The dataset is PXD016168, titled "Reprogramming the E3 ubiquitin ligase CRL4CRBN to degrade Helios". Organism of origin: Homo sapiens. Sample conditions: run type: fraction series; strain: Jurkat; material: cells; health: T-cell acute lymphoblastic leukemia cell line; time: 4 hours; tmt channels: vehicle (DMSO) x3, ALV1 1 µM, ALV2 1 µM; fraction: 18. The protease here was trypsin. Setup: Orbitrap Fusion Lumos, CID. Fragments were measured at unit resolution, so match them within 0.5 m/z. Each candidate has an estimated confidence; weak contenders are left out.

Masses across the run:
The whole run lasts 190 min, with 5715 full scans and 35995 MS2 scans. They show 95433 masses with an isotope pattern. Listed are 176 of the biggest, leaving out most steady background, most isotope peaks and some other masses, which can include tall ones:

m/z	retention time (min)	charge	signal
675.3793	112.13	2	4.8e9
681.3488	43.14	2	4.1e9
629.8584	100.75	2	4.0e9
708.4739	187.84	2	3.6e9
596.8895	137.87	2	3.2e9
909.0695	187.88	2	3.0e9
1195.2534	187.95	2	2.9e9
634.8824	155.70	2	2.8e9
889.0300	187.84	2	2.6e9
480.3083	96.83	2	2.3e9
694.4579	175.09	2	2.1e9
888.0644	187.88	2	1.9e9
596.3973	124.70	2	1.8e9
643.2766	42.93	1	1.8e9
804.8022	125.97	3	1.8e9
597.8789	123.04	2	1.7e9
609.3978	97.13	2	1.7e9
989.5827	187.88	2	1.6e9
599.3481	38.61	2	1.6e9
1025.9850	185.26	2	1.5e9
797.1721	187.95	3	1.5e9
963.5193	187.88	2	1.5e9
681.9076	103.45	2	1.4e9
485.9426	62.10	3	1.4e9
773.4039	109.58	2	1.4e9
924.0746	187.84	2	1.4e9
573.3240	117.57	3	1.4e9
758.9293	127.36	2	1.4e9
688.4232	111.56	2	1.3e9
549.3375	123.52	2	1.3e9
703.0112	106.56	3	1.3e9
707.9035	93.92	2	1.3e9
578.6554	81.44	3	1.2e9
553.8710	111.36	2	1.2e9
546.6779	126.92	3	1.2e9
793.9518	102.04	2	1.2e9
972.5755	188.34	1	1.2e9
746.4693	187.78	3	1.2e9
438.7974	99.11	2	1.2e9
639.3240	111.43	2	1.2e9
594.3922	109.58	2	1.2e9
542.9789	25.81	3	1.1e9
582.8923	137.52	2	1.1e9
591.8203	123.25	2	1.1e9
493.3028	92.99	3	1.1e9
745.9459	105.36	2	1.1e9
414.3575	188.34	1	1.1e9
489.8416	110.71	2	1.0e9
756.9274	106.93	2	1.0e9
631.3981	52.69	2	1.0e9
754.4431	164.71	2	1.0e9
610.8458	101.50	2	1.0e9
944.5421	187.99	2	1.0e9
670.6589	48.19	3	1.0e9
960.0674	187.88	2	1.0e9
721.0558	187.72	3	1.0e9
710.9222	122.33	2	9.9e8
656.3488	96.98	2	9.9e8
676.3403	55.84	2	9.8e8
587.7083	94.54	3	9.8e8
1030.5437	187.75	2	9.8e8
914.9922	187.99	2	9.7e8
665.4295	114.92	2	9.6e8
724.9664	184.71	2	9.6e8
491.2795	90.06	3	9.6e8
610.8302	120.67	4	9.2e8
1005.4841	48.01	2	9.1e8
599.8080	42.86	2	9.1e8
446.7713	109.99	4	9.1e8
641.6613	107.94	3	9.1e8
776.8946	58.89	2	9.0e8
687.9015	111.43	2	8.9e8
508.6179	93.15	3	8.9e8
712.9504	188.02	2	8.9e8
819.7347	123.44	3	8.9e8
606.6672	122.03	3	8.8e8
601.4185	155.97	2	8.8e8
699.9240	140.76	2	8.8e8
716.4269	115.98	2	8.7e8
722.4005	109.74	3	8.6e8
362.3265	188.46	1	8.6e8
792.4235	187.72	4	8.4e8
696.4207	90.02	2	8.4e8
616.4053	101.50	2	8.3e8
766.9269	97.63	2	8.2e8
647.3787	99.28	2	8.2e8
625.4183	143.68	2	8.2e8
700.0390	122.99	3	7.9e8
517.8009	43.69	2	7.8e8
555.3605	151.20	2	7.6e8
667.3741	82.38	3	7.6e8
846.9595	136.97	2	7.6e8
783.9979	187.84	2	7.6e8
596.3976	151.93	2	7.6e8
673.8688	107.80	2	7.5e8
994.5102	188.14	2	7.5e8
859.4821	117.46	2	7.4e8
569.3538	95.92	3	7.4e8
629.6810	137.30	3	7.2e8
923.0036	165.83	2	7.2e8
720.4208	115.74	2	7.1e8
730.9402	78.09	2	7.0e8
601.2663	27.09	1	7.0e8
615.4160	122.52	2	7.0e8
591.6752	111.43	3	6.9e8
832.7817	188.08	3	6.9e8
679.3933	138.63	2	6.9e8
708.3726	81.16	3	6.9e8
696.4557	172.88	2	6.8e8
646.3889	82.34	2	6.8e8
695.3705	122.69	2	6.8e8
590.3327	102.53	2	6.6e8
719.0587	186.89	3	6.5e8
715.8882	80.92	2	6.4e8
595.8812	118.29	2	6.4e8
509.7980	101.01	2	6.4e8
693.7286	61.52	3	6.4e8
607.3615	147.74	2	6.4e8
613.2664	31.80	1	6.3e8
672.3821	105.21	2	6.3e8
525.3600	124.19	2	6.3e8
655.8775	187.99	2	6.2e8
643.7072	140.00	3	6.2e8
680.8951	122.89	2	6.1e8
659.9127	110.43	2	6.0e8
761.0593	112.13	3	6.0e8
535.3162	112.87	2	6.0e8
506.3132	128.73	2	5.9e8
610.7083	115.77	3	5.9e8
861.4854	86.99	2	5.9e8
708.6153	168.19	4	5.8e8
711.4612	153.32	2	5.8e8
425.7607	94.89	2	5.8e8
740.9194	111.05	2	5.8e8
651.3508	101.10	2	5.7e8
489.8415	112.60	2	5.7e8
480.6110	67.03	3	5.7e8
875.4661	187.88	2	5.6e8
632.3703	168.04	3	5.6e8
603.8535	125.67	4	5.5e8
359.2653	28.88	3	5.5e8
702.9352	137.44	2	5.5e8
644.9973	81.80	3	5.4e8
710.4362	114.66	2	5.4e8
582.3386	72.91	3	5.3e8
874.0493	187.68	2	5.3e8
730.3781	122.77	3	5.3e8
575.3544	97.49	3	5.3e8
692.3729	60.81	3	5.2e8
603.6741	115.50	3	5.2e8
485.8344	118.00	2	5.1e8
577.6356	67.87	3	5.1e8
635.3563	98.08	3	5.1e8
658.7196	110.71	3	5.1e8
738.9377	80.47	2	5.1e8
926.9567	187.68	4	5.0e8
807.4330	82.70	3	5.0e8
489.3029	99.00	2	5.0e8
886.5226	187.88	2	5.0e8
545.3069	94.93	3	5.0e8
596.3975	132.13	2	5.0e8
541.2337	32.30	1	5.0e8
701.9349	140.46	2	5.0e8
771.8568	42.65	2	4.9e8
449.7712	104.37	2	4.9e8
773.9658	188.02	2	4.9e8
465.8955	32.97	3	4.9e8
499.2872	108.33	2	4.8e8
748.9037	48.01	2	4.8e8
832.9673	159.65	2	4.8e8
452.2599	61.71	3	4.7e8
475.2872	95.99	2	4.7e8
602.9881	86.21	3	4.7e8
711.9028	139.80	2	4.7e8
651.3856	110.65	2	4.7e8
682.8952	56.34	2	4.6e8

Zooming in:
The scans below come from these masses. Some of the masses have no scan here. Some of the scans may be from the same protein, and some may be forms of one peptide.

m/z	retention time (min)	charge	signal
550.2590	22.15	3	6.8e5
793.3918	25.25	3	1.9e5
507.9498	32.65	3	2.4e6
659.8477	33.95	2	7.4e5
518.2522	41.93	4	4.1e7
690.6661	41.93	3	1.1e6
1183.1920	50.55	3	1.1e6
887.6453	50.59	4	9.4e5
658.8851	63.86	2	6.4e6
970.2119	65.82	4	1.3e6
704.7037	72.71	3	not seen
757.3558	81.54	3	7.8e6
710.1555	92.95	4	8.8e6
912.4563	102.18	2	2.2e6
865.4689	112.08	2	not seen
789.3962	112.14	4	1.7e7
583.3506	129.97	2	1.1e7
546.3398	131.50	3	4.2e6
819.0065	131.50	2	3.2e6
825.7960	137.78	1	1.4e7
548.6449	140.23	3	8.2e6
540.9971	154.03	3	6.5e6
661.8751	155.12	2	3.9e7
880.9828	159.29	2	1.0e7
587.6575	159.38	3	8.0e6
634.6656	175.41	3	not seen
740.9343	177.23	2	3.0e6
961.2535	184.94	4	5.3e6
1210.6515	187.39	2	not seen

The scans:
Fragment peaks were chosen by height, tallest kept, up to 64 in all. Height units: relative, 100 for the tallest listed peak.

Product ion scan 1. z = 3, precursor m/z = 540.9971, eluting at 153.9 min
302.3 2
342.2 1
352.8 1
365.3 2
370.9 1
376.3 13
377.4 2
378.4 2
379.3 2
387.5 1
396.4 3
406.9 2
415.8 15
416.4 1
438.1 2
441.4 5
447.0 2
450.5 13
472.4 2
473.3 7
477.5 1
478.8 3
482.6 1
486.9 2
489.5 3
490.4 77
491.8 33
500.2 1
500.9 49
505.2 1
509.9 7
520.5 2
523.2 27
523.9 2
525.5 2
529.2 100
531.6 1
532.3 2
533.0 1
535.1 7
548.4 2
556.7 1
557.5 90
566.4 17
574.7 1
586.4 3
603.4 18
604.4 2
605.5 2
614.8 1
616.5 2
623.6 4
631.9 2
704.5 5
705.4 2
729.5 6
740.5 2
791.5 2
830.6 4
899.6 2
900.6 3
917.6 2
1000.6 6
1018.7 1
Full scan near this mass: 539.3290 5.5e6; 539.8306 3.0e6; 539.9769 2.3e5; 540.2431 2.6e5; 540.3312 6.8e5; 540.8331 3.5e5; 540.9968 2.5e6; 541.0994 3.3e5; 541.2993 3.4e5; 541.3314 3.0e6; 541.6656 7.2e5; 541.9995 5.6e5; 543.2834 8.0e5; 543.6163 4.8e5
Match: (+229.16)-AMLALTSTLNK(+229.16) (confidence 0.99)
Explained peaks: 557.5: b9-18^2+, 490.4: y2, 500.9: b8-18^2+, 603.4: y3, 566.4: b9^2+, 415.8: b6^2+, 450.5: b7-18^2+, 376.3: y1, 473.3: y2-17, 509.9: b8^2+, 1000.6: b8-18, 729.5: b5, 704.5: y4, 623.6: b10^2+, 830.6: b6, 396.4: y5^2+, 616.5: b4, 917.6: b7, 604.4: y3 M+1, 447.0: y6^2+, 705.4: y4 M+1, 377.4: y1 M+1

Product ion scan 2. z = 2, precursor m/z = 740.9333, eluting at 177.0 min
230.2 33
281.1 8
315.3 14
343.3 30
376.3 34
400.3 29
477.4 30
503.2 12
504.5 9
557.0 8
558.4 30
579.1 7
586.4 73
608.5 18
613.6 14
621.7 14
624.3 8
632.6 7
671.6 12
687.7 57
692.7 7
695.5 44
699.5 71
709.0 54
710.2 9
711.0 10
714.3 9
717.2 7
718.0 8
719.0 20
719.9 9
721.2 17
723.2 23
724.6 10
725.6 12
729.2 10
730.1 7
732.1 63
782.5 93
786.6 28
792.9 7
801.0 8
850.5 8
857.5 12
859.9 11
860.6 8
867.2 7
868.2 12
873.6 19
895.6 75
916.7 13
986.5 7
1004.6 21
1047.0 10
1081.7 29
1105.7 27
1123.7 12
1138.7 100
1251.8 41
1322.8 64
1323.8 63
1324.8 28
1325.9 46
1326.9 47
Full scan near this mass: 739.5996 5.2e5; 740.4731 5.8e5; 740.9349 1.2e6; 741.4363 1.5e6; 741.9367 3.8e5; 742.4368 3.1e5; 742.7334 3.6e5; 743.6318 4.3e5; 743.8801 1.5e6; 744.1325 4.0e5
Match: (+229.16)-LGWLSSMTK(+229.16) (confidence 0.99)
Explained peaks: 1138.7: y8, 782.5: y5, 895.6: y6, 586.4: b3, 699.5: b4, 732.1: precursor-18^2+, 695.5: y4, 376.3: y1, 558.4: a3, 343.3: b1, 477.4: y2, 400.3: b2, 1081.7: y7, 786.6: b5, 1105.7: b8, 1004.6: b7, 873.6: b6, 608.5: y3, 315.3: a1, 671.6: a4, 986.5: b7-18

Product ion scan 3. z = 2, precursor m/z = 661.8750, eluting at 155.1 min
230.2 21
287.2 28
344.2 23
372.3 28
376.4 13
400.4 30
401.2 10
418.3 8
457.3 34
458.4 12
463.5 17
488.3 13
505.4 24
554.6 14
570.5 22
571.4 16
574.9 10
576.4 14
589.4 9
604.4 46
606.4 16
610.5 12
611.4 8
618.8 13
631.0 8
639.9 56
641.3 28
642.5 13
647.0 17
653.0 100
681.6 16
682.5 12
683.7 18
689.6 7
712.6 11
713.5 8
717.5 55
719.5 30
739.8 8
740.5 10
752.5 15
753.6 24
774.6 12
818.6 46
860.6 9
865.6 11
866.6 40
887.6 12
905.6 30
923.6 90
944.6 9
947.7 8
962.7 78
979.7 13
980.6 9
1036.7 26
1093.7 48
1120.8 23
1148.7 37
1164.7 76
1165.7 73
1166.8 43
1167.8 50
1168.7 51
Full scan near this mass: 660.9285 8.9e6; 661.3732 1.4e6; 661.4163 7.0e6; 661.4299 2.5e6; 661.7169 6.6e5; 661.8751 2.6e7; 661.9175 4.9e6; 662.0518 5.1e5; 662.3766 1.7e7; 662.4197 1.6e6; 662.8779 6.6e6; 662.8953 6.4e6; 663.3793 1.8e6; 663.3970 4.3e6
Match: (+229.16)-GIGFLTSGWR (confidence 0.99)
Explained peaks: 653.0: precursor-18^2+, 923.6: y8, 962.7: b8, 717.5: b5, 818.6: b6, 604.4: b4, 866.6: y7, 1148.7: b9, 457.3: b3, 719.5: y6, 400.4: b2, 905.6: b7, 372.3: a2, 287.2: b1, 1036.7: y9, 505.4: y4, 1120.8: a9, 606.4: y5, 576.4: a4, 488.3: y4-17, 887.6: b7-18, 458.4: b3 M+1, 944.6: b8-18, 589.4: y5-17, 418.3: y3, 689.6: a5

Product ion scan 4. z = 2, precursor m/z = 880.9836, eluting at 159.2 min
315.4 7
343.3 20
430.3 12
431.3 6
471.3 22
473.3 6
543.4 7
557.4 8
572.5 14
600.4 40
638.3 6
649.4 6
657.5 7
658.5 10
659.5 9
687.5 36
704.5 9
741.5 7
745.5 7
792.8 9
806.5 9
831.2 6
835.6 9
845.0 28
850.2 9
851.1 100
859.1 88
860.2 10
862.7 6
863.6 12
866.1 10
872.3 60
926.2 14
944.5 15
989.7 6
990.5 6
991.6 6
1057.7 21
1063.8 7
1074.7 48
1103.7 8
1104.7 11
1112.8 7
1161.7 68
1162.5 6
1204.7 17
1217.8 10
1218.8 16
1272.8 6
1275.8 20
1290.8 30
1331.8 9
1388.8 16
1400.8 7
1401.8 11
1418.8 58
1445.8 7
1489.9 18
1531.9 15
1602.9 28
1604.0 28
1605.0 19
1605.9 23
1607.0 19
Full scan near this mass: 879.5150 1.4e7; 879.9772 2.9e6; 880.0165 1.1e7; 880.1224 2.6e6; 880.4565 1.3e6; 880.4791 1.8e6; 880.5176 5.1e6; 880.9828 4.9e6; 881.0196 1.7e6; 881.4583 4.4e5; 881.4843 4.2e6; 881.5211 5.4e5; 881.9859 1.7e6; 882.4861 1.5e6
Match: (+229.16)-LQESPC(+57.02)IFALTPR (confidence 0.99)
Explained peaks: 1161.7: y10, 872.3: precursor-18^2+, 1418.8: y12, 1074.7: y9, 600.4: b3, 687.5: b4, 1290.8: y11, 471.3: b2, 1057.7: b7, 1275.8: b9, 343.3: b1, 1489.9: b11, 1204.7: b8, 1388.8: b10, 944.5: b6, 572.5: a3, 1401.8: y12-17, 704.5: y6, 557.4: y5, 1400.8: y12-18, 315.4: a1, 1272.8: y11-18

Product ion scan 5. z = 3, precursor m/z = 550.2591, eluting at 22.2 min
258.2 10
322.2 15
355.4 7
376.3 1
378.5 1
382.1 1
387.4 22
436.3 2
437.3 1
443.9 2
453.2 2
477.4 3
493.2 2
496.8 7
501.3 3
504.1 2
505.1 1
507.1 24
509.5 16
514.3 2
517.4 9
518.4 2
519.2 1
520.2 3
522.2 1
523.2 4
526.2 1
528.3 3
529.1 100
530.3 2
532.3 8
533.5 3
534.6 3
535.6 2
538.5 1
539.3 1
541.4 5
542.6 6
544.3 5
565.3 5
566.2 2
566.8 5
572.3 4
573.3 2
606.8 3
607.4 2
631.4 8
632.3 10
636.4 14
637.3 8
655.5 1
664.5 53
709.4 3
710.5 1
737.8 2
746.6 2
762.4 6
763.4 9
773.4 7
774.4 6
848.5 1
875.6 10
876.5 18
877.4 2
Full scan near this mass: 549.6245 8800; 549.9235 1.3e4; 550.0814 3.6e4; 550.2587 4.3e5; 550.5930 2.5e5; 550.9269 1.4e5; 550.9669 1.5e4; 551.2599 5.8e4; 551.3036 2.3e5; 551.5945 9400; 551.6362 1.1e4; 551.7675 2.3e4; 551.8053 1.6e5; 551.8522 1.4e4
Match: (+229.16)-TAN(+0.98)DMIHAENM(+15.99)R (confidence 0.95)
Explained peaks: 664.5: b10^2+, 507.1: b7^2+, 387.4: y6^2+, 876.5: b6, 509.5: y8^2+, 322.2: y2, 636.4: y5, 632.3: b4, 517.4: b3, 763.4: b5, 773.4: y6, 565.3: y4, 566.8: y9^2+, 566.2: y4 M+1, 607.4: b9^2+, 443.9: y7^2+, 436.3: y3, 877.4: b6 M+1, 518.4: b3 M+1

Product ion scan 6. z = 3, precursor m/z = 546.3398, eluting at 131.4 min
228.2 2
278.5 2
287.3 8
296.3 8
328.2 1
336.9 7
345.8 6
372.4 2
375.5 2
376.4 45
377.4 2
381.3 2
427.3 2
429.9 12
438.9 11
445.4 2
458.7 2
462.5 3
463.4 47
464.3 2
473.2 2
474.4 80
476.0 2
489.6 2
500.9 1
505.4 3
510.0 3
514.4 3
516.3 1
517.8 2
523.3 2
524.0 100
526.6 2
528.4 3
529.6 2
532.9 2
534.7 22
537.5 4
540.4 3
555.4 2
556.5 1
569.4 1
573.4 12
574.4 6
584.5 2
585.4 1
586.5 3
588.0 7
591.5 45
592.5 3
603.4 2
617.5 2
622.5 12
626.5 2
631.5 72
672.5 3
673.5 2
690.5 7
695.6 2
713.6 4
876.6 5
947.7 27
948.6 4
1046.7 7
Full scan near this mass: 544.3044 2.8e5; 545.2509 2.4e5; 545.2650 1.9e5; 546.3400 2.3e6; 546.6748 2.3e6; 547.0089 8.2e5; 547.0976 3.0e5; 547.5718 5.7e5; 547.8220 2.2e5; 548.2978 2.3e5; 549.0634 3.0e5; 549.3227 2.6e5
Match: (+229.16)-VLLASYAVQSK(+229.16) (confidence 0.99)
Explained peaks: 524.0: b8^2+, 474.4: b7^2+, 631.5: b10^2+, 463.4: y2, 376.4: y1, 591.5: y3, 947.7: b7, 622.5: b10-18^2+, 429.9: b6-18^2+, 573.4: y3-18, 438.9: b6^2+, 296.3: y3^2+, 588.0: b9^2+, 1046.7: b8, 690.5: y4, 345.8: y4^2+, 876.6: b6, 537.5: b3-18, 948.6: b7 M+1, 713.6: b5, 672.5: y4-18, 592.5: y3 M+1, 695.6: b5-18, 464.3: y2 M+1, 555.4: b3, 626.5: b4, 377.4: y1 M+1

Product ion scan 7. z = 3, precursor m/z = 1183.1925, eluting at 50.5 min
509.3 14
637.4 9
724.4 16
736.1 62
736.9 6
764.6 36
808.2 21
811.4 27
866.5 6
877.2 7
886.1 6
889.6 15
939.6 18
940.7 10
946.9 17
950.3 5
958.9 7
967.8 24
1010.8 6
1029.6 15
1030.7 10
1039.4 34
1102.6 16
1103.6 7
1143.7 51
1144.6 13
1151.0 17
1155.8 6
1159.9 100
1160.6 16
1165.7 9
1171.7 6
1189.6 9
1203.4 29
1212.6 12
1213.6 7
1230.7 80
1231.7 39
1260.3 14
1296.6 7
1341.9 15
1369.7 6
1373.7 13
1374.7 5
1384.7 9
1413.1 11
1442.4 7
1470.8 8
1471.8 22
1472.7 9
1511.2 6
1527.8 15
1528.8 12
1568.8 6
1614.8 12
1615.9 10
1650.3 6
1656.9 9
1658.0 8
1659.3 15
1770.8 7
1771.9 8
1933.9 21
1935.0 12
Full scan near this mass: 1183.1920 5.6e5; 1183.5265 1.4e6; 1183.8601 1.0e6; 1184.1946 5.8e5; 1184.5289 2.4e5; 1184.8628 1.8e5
Match: (+229.16)-GYSQSNYNSPGSGQNYSGPPSSYQSSQGGYGR (confidence 0.99)
Explained peaks: 1159.9: y23^2+, 1230.7: b9, 736.1: y14^2+, 1143.7: b8, 1231.7: b9 M+1, 764.6: y15^2+, 1039.4: y20^2+ or b18^2+, 1203.4: y24^2+, 811.4: y8, 967.8: b16^2+, 1471.8: b12, 1933.9: b16, 808.2: y16^2+, 939.6: y9, 946.9: y18^2+, 724.4: y7, 1102.6: y10, 1341.9: y26^2+, 1527.8: y15, 1029.6: b7, 889.6: y17^2+, 1260.3: y25^2+, 509.3: y5, 1373.7: y13, 1144.6: b8 M+1, 1614.8: y16, 1935.0: b16 M+1, 1212.6: b9-18, 1413.1: b25^2+, 940.7: y9 M+1, 1615.9: y16 M+1, 1030.7: b7 M+1, 637.4: y6, 1189.6: y11, 1472.7: b12 M+1, 1656.9: b14, 1384.7: b11, 1658.0: b14 M+1, 1470.8: y14, 1771.9: b15 M+1, 1770.8: b15, 1442.4: y28^2+, 1103.6: y10 M+1, 866.5: b6, 886.1: b15^2+, 1511.2: b27-18^2+, 1374.7: y13 M+1

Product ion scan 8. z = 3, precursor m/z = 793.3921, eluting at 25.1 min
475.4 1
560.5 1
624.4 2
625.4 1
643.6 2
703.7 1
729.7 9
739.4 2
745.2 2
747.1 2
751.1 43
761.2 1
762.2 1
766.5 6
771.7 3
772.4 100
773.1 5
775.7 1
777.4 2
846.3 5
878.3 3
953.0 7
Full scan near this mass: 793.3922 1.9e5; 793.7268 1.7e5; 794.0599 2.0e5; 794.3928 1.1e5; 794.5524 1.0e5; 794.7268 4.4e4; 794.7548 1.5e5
Match: unknown

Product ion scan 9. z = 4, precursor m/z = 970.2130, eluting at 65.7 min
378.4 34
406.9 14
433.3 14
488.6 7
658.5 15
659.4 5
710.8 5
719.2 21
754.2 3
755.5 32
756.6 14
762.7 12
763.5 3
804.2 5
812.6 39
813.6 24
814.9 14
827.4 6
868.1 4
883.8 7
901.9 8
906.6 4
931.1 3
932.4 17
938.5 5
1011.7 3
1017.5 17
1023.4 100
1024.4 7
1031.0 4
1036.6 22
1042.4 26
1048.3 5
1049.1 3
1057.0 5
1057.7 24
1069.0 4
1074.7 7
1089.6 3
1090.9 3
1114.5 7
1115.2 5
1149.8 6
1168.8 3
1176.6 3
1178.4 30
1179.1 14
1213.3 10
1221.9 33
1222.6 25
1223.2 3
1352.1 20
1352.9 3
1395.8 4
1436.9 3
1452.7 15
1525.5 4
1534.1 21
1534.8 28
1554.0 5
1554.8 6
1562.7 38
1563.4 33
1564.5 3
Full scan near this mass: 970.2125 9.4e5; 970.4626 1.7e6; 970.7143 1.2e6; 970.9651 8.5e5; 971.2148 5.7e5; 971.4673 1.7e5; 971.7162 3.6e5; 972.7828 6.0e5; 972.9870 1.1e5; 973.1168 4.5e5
Match: (+229.16)-PSYGSGYQSHQGQQQSYNQSPYSNYGPPQGK(+229.16) (confidence 0.99)
Explained peaks: 812.6: y6, 1562.7: b26^2+, 378.4: y5^2+, 1221.9: b20^2+, 755.5: y5, 1178.4: b19^2+, 813.6: y6 M+1, 1534.1: b25^2+, 719.2: y11^2+, 932.4: b15^2+, 658.5: y4, 756.6: y5 M+1, 406.9: y6^2+, 433.3: y2, 762.7: y12^2+, 659.4: y4 M+1, 1057.0: b17^2+, 868.1: b14^2+, 1436.9: y11, 1089.6: y8, 1176.6: y9

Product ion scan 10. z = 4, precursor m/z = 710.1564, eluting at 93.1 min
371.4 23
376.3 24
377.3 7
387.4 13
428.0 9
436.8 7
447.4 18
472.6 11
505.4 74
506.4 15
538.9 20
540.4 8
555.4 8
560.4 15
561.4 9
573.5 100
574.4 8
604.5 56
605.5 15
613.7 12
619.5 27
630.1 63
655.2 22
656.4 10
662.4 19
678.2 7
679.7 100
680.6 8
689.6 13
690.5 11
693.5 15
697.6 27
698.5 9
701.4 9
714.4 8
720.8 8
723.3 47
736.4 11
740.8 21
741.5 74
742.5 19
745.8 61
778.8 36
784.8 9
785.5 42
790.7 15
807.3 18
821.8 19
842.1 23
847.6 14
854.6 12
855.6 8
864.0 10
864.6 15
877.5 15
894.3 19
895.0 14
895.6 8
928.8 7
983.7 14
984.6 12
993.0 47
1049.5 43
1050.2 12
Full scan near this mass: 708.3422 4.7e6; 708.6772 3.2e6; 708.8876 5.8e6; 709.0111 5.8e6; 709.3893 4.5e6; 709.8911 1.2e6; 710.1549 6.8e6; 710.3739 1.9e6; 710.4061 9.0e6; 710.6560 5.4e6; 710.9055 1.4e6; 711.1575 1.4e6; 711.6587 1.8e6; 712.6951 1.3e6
Match: (+229.16)-K(+229.16)GEVASDLVSPANQELHVEK(+229.16) (confidence 0.99)
Explained peaks: 679.7: b9^2+, 573.5: b7^2+, 505.4: y2, 741.5: y4, 630.1: b8^2+, 745.8: b17^3+ or a3, 604.5: y3, 993.0: b15^2+, 723.3: b10^2+, 1049.5: b16^2+, 778.8: b18^3+, 697.6: y10^2+, 376.3: y1, 371.4: y4^2+, 742.5: y4 M+1, 807.3: b12^2+, 790.7: y12^2+, 506.4: y2 M+1, 605.5: y3 M+1, 387.4: b3^2+, 854.6: y5, 472.6: b5^2+, 864.0: b13^2+, 428.0: y5^2+ or b4-18^2+, 855.6: y5 M+1, 895.6: y14-18^2+, 436.8: b4^2+, 377.3: y1 M+1

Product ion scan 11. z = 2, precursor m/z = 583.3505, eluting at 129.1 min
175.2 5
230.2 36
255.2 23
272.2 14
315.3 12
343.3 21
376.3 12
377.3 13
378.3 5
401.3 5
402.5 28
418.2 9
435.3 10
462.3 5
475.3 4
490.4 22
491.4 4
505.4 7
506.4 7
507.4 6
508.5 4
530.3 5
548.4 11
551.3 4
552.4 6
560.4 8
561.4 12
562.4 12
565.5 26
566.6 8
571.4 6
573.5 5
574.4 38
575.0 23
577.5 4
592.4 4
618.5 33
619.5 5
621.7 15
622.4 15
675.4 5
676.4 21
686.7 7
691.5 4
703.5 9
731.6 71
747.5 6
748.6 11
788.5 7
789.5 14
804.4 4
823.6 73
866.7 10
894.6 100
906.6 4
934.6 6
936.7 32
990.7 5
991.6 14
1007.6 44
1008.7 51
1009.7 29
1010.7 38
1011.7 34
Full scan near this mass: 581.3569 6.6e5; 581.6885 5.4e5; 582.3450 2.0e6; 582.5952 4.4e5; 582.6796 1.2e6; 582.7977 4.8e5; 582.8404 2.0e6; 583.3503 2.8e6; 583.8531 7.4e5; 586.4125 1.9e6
Match: (+229.16)-LFQLYPR (confidence 0.99)
Explained peaks: 894.6: b5, 823.6: y6, 731.6: b4, 574.4: precursor-18^2+, 618.5: b3, 255.2: y2-17, 490.4: b2, 343.3: b1, 676.4: y5, 991.6: b6, 272.2: y2, 315.3: a1, 548.4: y4, 435.3: y3, 418.2: y3-17, 703.5: a4, 619.5: b3 M+1, 530.3: y4-18, 175.2: y1, 462.3: a2, 491.4: b2 M+1

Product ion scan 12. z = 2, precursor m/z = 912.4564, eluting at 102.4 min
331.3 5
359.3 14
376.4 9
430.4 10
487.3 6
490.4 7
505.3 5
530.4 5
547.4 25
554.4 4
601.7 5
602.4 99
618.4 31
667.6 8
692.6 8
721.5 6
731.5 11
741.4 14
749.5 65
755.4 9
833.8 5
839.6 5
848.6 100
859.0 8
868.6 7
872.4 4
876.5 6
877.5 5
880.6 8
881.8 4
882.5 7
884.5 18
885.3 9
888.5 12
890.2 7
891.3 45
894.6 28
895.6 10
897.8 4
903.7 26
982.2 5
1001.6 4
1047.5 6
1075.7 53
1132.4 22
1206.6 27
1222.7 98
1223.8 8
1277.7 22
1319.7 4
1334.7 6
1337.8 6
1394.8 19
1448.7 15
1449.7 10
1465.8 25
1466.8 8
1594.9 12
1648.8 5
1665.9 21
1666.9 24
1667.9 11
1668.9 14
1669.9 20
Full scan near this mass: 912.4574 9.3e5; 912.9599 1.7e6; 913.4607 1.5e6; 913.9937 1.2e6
Match: (+229.16)-EAGDFYYMAGNK(+229.16) (confidence 0.99)
Explained peaks: 602.4: b4, 1222.7: y8, 749.5: y5 or b5, 1075.7: y7, 618.4: y4, 894.6: b6-18 or y6-18, 1206.6: b8, 903.7: precursor-18^2+, 1465.8: y11, 547.4: y3, 1277.7: b9, 1394.8: y10, 884.5: a6, 1448.7: b11, 359.3: b1, 731.5: y5-18 or b5-18, 1449.7: b11 M+1, 430.4: b2, 376.4: y1, 1223.8: y8 M+1, 1466.8: y11 M+1, 490.4: y2, 721.5: a5, 1337.8: y9, 1334.7: b10, 487.3: b3, 1047.5: a7, 331.3: a1, 530.4: y3-17, 1319.7: y9-18

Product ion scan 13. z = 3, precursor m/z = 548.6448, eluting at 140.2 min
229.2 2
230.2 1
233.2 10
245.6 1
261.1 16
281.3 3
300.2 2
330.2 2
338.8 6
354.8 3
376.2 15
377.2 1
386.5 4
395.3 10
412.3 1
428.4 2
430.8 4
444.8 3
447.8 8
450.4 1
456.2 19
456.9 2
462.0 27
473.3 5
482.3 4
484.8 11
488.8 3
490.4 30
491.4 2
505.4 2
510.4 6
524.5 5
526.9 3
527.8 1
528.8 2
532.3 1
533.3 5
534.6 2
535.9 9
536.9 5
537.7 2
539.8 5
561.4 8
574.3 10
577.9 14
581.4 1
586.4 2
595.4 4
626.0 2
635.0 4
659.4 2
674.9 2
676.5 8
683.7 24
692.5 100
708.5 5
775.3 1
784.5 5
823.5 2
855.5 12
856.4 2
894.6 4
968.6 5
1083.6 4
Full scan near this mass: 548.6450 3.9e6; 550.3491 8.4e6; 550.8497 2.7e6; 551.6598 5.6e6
Match: LFPDTPLALDANK(+229.16) (confidence 0.99)
Explained peaks: 692.5: y11^2+, 490.4: y2, 261.1: b2, 376.2: y1, 855.5: b8, 484.8: b9^2+, 574.3: b5, 233.2: a2, 395.3: y5^2+, 535.9: y8^2+, 676.5: y4, 561.4: y3, 338.8: y4^2+, 968.6: b9, 533.3: b10-18^2+, 784.5: b7, 430.8: y6^2+, 1083.6: b10, 526.9: y8-18^2+, 281.3: y3^2+, 428.4: b8^2+, 659.4: y4-17, 856.4: b8 M+1, 491.4: y2 M+1, 377.2: y1 M+1

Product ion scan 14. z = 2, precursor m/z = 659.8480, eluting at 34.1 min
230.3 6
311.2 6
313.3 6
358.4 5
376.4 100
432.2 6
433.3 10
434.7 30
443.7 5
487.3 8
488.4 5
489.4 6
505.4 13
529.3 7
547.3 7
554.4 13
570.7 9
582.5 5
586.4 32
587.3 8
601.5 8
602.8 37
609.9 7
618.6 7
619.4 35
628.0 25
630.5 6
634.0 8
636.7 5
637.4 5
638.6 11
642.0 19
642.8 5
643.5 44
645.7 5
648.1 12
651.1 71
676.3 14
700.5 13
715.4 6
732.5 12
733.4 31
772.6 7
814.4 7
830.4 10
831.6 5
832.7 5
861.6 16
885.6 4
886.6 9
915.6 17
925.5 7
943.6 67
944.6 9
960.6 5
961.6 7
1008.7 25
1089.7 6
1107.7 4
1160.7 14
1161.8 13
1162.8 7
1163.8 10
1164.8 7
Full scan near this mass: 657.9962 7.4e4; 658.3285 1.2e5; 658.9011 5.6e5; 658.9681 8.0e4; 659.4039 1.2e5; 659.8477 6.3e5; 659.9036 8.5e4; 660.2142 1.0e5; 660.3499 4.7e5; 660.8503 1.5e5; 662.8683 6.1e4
Match: NPVM(+15.99)ELNEK(+229.16) (confidence 0.99)
Explained peaks: 376.4: y1, 651.1: precursor-18^2+, 943.6: b8, 602.8: y8^2+, 619.4: y3, 1008.7: y6, 915.6: a8, 861.6: y5, 700.5: b6, 505.4: y2, 554.4: y7^2+, 732.5: y4, 944.6: b8 M+1, 601.5: y3-18, 925.5: b8-18, 814.4: b7, 715.4: y4-17, 1089.7: y7-18, 311.2: b3, 358.4: y1-18, 1107.7: y7

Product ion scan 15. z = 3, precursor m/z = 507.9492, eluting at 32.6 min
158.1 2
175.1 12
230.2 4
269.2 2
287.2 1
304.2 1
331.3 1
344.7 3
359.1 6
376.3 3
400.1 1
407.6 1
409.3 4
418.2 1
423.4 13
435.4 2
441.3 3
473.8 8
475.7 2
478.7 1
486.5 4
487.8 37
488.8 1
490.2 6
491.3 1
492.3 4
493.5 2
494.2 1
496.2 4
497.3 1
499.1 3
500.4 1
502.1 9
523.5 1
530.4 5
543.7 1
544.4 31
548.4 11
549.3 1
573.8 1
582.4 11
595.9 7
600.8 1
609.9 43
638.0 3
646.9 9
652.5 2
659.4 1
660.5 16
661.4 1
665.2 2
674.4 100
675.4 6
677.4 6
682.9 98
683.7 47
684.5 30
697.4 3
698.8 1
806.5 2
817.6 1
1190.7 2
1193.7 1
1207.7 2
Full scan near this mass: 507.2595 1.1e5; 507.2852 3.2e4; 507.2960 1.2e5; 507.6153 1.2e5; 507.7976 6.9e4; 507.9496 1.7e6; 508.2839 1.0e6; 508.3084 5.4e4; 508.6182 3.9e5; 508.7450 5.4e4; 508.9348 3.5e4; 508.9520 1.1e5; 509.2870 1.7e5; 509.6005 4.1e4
Match: (+229.16)-EK(+229.16)EELMER (confidence 0.98)
Explained peaks: 674.4: b7^2+, 609.9: b6^2+, 487.8: b4^2+, 544.4: b5^2+, 660.5: y5-17, 423.4: b3^2+, 175.1: y1, 548.4: y4, 582.4: y7^2+, 502.1: precursor-18^3+, 677.4: y5, 530.4: y4-18, 435.4: y3, 661.4: y5-17 M+1, 549.3: y4 M+1

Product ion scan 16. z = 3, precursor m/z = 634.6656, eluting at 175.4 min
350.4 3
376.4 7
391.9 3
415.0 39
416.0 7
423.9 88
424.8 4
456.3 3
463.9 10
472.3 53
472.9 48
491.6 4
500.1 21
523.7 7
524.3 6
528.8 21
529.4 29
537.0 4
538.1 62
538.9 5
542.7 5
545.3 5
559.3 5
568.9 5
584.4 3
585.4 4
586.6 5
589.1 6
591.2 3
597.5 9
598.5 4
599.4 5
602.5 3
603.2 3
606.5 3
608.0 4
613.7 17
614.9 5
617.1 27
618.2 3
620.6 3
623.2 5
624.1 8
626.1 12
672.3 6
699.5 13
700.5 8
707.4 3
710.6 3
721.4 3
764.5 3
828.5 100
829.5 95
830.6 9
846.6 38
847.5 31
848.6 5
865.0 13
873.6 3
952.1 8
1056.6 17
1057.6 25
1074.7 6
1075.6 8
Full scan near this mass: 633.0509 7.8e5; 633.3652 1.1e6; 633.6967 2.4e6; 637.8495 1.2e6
Match: (+229.16)-LLENM(+15.99)PMPWEQIR (confidence 0.99)
Explained peaks: 828.5: y6, 423.9: b5^2+, 538.1: b7^2+, 472.3: b6^2+, 415.0: y6^2+, 846.6: b5, 1057.6: b7-17, 528.8: y8^2+ or b7-18^2+, 1056.6: y8, 699.5: b4, 1074.7: b7, 545.3: y4, 585.4: b3, 456.3: b2, 602.5: y9^2+

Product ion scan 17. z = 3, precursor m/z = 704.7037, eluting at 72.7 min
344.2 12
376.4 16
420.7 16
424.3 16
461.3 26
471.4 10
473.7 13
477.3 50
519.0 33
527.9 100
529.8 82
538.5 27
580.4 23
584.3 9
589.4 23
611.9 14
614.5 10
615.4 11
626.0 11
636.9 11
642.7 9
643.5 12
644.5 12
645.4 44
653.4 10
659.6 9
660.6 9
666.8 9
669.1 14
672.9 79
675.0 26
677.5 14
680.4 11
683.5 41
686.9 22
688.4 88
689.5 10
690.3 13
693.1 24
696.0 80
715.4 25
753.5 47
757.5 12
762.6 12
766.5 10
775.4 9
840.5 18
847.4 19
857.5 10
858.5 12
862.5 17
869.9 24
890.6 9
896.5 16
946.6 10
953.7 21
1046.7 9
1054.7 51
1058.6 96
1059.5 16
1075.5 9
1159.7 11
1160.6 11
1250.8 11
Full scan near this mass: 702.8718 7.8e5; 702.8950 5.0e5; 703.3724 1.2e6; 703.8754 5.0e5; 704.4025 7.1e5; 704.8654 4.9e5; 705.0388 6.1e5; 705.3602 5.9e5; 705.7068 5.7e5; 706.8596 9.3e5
Match: (+229.16)-IQSGPQITPVM(+15.99)PENAER (confidence 0.90)
Explained peaks: 527.9: b8^2+, 1058.6: y9, 529.8: y9^2+, 1054.7: b8, 519.0: b8-18^2+, 715.4: y6, 580.4: y10^2+, 953.7: b7, 840.5: b6, 862.5: y7, 1059.5: y9 M+1, 615.4: b4, 1159.7: y10, 626.0: b10^2+, 636.9: y11^2+, 1250.8: b10, 471.4: b2

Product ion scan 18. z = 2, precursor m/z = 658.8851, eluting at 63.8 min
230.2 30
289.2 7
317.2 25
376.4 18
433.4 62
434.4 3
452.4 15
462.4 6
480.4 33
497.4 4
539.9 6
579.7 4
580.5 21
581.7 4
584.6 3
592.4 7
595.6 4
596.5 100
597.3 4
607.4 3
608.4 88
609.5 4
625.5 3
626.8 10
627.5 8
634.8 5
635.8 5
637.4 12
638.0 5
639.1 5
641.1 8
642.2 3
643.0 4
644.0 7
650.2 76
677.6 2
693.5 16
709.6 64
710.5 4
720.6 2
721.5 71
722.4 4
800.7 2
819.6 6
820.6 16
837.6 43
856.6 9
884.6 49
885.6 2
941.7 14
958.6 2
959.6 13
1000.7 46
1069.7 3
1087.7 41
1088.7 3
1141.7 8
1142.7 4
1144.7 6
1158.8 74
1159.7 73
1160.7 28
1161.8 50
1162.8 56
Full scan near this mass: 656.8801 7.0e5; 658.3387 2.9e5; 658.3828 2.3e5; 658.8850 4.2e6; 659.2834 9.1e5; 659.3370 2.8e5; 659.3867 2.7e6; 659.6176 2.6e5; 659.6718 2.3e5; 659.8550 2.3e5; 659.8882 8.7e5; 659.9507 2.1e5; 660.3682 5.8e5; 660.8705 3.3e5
Match: (+229.16)-SYQLYGK(+229.16) (confidence 0.99)
Explained peaks: 596.5: y3, 608.4: b3, 650.2: precursor-18^2+, 721.5: b4, 709.6: y4, 433.4: y2, 884.6: b5, 1000.7: y6, 837.6: y5, 480.4: b2, 317.2: b1, 580.5: a3, 376.4: y1, 820.6: y5-17, 693.5: a4, 452.4: a2, 941.7: b6, 856.6: a5, 289.2: a1, 462.4: b2-18, 819.6: y5-18, 597.3: y3 M+1, 609.5: b3 M+1, 722.4: b4 M+1, 710.5: y4 M+1, 434.4: y2 M+1, 885.6: b5 M+1

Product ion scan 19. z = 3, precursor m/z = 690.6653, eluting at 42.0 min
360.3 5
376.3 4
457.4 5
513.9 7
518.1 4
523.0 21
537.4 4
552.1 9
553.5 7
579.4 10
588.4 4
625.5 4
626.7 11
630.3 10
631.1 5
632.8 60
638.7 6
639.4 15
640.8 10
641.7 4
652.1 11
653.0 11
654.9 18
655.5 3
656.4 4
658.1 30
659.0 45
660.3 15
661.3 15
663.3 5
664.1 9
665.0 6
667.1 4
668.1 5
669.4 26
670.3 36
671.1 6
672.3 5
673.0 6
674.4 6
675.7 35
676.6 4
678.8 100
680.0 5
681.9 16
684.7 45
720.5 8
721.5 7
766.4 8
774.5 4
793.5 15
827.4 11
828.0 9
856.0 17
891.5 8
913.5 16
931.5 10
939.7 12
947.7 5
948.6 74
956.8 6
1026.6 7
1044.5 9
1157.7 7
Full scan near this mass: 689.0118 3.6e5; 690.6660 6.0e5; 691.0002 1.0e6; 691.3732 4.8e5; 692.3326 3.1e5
Match: (+229.16)-QEGGNSELIM(+15.99)DQYANR (confidence 0.90)
Explained peaks: 678.8: y11^2+, 948.6: b15^2+, 684.7: precursor-18^3+, 669.4: y11-18^2+, 523.0: b8^2+, 856.0: b13^2+, 913.5: y7 or b7-18, 939.7: b15-18^2+, 579.4: b9^2+, 931.5: b7, 1044.5: b8, 766.4: y6, 891.5: b14^2+, 1157.7: b9, 360.3: y3

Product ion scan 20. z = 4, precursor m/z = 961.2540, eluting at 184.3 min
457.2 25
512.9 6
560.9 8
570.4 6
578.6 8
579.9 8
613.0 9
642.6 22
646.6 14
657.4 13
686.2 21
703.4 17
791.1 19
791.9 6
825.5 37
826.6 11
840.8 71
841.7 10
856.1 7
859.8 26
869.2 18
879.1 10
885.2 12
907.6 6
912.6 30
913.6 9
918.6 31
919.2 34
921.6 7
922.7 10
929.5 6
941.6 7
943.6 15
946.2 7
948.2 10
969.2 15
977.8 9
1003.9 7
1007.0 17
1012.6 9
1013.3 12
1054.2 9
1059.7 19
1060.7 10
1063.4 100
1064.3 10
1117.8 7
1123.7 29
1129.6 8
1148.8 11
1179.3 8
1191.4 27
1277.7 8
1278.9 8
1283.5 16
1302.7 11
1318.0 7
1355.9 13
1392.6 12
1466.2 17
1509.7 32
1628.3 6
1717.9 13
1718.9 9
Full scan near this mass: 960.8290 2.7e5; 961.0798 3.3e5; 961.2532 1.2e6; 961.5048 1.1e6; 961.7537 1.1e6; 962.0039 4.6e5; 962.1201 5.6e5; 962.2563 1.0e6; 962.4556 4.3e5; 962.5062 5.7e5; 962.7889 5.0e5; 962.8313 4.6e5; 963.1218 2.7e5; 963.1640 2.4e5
Match: (+229.16)-RQPNISVMQSPLVGVTSTPGTGQSMFSPASIGQPR (confidence 0.99)
Explained peaks: 1063.4: b18^2+, 840.8: b13^2+, 825.5: y8, 1509.7: b27^2+, 918.6: b15^2+, 912.6: y9, 859.8: y17^2+, 457.2: y4 or y9^2+, 642.6: b9^2+, 686.2: b10^2+, 791.1: b12^2+, 1059.7: y10, 869.2: b14^2+, 1466.2: b26^2+, 1283.5: b23^2+, 969.2: b16^2+, 1717.9: y17, 657.4: y6, 1392.6: b25^2+, 826.6: y8 M+1, 1060.7: y10 M+1, 1718.9: y17 M+1, 1012.6: b17^2+, 913.6: y9 M+1, 578.6: b8^2+, 1278.9: y12 M+1, 1179.3: y24-18^2+, 1277.7: y12, 1318.0: b24-18^2+, 570.4: y5, 907.6: b6-18, 512.9: b7^2+

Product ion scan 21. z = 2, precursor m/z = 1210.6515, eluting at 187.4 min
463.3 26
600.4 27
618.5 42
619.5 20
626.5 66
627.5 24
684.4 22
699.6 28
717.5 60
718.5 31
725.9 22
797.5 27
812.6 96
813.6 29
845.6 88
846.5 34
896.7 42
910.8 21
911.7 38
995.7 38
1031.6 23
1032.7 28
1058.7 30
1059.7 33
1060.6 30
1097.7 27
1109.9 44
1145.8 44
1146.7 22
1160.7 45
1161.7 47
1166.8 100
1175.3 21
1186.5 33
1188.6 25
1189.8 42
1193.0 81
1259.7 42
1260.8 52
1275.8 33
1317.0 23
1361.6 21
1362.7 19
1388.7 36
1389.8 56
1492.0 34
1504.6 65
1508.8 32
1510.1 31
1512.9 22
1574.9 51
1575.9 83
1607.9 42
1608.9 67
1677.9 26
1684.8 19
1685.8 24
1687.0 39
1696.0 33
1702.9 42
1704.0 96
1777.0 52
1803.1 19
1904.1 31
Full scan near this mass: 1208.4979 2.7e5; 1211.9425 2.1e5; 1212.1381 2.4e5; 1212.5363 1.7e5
Match: (+229.16)-SVTTVQWENSFVSVYSK(+229.16) at M+1 (confidence 0.98)
Explained peaks: 812.6: y5, 845.6: b6, 626.5: y3, 717.5: b5, 1574.9: y11, 1160.7: b8, 1145.8: y8, 1702.9: y12, 1607.9: b12, 1259.7: y9, 618.5: b4, 911.7: y6, 1388.7: y10, 846.5: b6 M+1, 1508.8: b11, 718.5: b5 M+1, 1058.7: y7, 813.6: y5 M+1, 699.6: b5-18, 600.4: b4-18, 463.3: y2, 1677.9: b13-17, 627.5: y3 M+1, 1031.6: b7, 1146.7: y8 M+1, 619.5: b4 M+1

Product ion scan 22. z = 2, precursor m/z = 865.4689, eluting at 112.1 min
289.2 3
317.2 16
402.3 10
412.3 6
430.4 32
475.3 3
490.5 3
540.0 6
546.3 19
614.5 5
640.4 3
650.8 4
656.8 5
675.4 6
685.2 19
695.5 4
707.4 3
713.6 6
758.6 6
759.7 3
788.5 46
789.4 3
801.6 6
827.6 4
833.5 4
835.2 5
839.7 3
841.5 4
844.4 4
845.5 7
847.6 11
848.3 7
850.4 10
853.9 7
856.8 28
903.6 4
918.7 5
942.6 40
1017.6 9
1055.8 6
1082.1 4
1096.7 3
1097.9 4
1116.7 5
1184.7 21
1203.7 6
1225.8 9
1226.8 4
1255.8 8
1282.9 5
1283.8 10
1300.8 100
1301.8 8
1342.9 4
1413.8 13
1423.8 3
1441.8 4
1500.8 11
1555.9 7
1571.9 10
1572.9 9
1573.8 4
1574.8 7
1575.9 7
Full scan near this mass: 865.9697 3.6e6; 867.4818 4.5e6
Match: (+229.16)-SLPSVNDIEASVNR (confidence 0.99)
Explained peaks: 1300.8: y12, 788.5: y7, 942.6: b7, 430.4: b2, 856.8: precursor-18^2+, 1184.7: b9, 546.3: y5, 317.2: b1, 1413.8: y13, 1283.8: y12-17, 402.3: a2, 1017.6: y9, 1301.8: y12 M+1, 1255.8: b10, 1555.9: b13, 713.6: b5, 1203.7: y11, 1055.8: b8, 412.3: b2-18, 675.4: y6, 1116.7: y10, 614.5: b4, 1342.9: b11, 827.6: b6, 903.6: y8, 695.5: b5-18, 1441.8: b12, 475.3: y4, 789.4: y7 M+1, 707.4: y13^2+, 1423.8: b12-18

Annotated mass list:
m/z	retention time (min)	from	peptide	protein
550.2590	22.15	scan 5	(+229.16)-TAN(+0.98)DMIHAENM(+15.99)R	MSN
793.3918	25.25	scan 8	unknown	-
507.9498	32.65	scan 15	(+229.16)-EK(+229.16)EELMER	MSN (or a close relative)
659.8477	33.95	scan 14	NPVM(+15.99)ELNEK(+229.16)	ILF3 (or a close relative)
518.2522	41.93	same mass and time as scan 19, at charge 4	(+229.16)-QEGGNSELIM(+15.99)DQYANR	AKAP11
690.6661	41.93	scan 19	(+229.16)-QEGGNSELIM(+15.99)DQYANR	AKAP11
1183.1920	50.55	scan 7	(+229.16)-GYSQSNYNSPGSGQNYSGPPSSYQSSQGGYGR	ILF3
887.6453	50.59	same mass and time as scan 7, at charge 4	(+229.16)-GYSQSNYNSPGSGQNYSGPPSSYQSSQGGYGR	ILF3
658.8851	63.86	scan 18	(+229.16)-SYQLYGK(+229.16)	CEP350
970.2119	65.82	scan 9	(+229.16)-PSYGSGYQSHQGQQQSYNQSPYSNYGPPQGK(+229.16)	ILF3
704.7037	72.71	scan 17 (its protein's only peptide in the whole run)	(+229.16)-IQSGPQITPVM(+15.99)PENAER	RESF1 (rests on one peptide)
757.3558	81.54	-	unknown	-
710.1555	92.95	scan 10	(+229.16)-K(+229.16)GEVASDLVSPANQELHVEK(+229.16)	TCF20
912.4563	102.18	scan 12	(+229.16)-EAGDFYYMAGNK(+229.16)	TCF20
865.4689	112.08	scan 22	(+229.16)-SLPSVNDIEASVNR	CEP350
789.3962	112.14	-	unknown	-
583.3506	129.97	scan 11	(+229.16)-LFQLYPR	MRPL41
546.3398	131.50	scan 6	(+229.16)-VLLASYAVQSK(+229.16)	MSN
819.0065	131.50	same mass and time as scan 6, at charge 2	(+229.16)-VLLASYAVQSK(+229.16)	MSN
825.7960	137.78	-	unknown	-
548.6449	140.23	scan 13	LFPDTPLALDANK(+229.16)	ILF3
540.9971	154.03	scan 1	(+229.16)-AMLALTSTLNK(+229.16)	OS9
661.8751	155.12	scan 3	(+229.16)-GIGFLTSGWR	MRPL41
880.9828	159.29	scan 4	(+229.16)-LQESPC(+57.02)IFALTPR	PIAS4
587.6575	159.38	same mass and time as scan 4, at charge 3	(+229.16)-LQESPC(+57.02)IFALTPR	PIAS4
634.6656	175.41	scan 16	(+229.16)-LLENM(+15.99)PMPWEQIR	PRPF8
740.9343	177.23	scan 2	(+229.16)-LGWLSSMTK(+229.16)	COG1
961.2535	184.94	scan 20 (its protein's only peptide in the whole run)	(+229.16)-RQPNISVMQSPLVGVTSTPGTGQSMFSPASIGQPR	NUP35 (rests on one peptide)
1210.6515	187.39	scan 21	(+229.16)-SVTTVQWENSFVSVYSK(+229.16) at M+1	PRPF8

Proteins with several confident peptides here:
- Scans 3 and 11: 2 peptides of Large ribosomal subunit protein mL41 (MRPL41, Q8IXM3). These scans cover residues 40-49 and 127-133 of its 137 residues.
- Scans 5, 6 and 15: 3 peptides of Moesin (MSN, P26038). These scans cover residues 123-133, 343-350 and 539-550 of its 577 residues. 1 of the peptides could also come from a close relative.
- Scans 7, 9, 13 and 14: 4 peptides of Interleukin enhancer-binding factor 3 (ILF3, Q12906). These scans cover residues 527-535, 588-600, 743-773 and 852-883 of its 894 residues. 1 of the peptides could also come from a close relative.
- Scans 10 and 12: 2 peptides of Transcription factor 20 (TCF20, Q9UGU0). These scans cover residues 85-96 and 1409-1428 of its 1960 residues.
- Scans 16 and 21: 2 peptides of Pre-mRNA-processing-splicing factor 8 (PRPF8, Q6P2Q9). These scans cover residues 102-114 and 1164-1180 of its 2335 residues.
- Scans 18 and 22: 2 peptides of Centrosome-associated protein 350 (CEP350, Q5VT06). These scans cover residues 1072-1078 and 2616-2629 of its 3117 residues.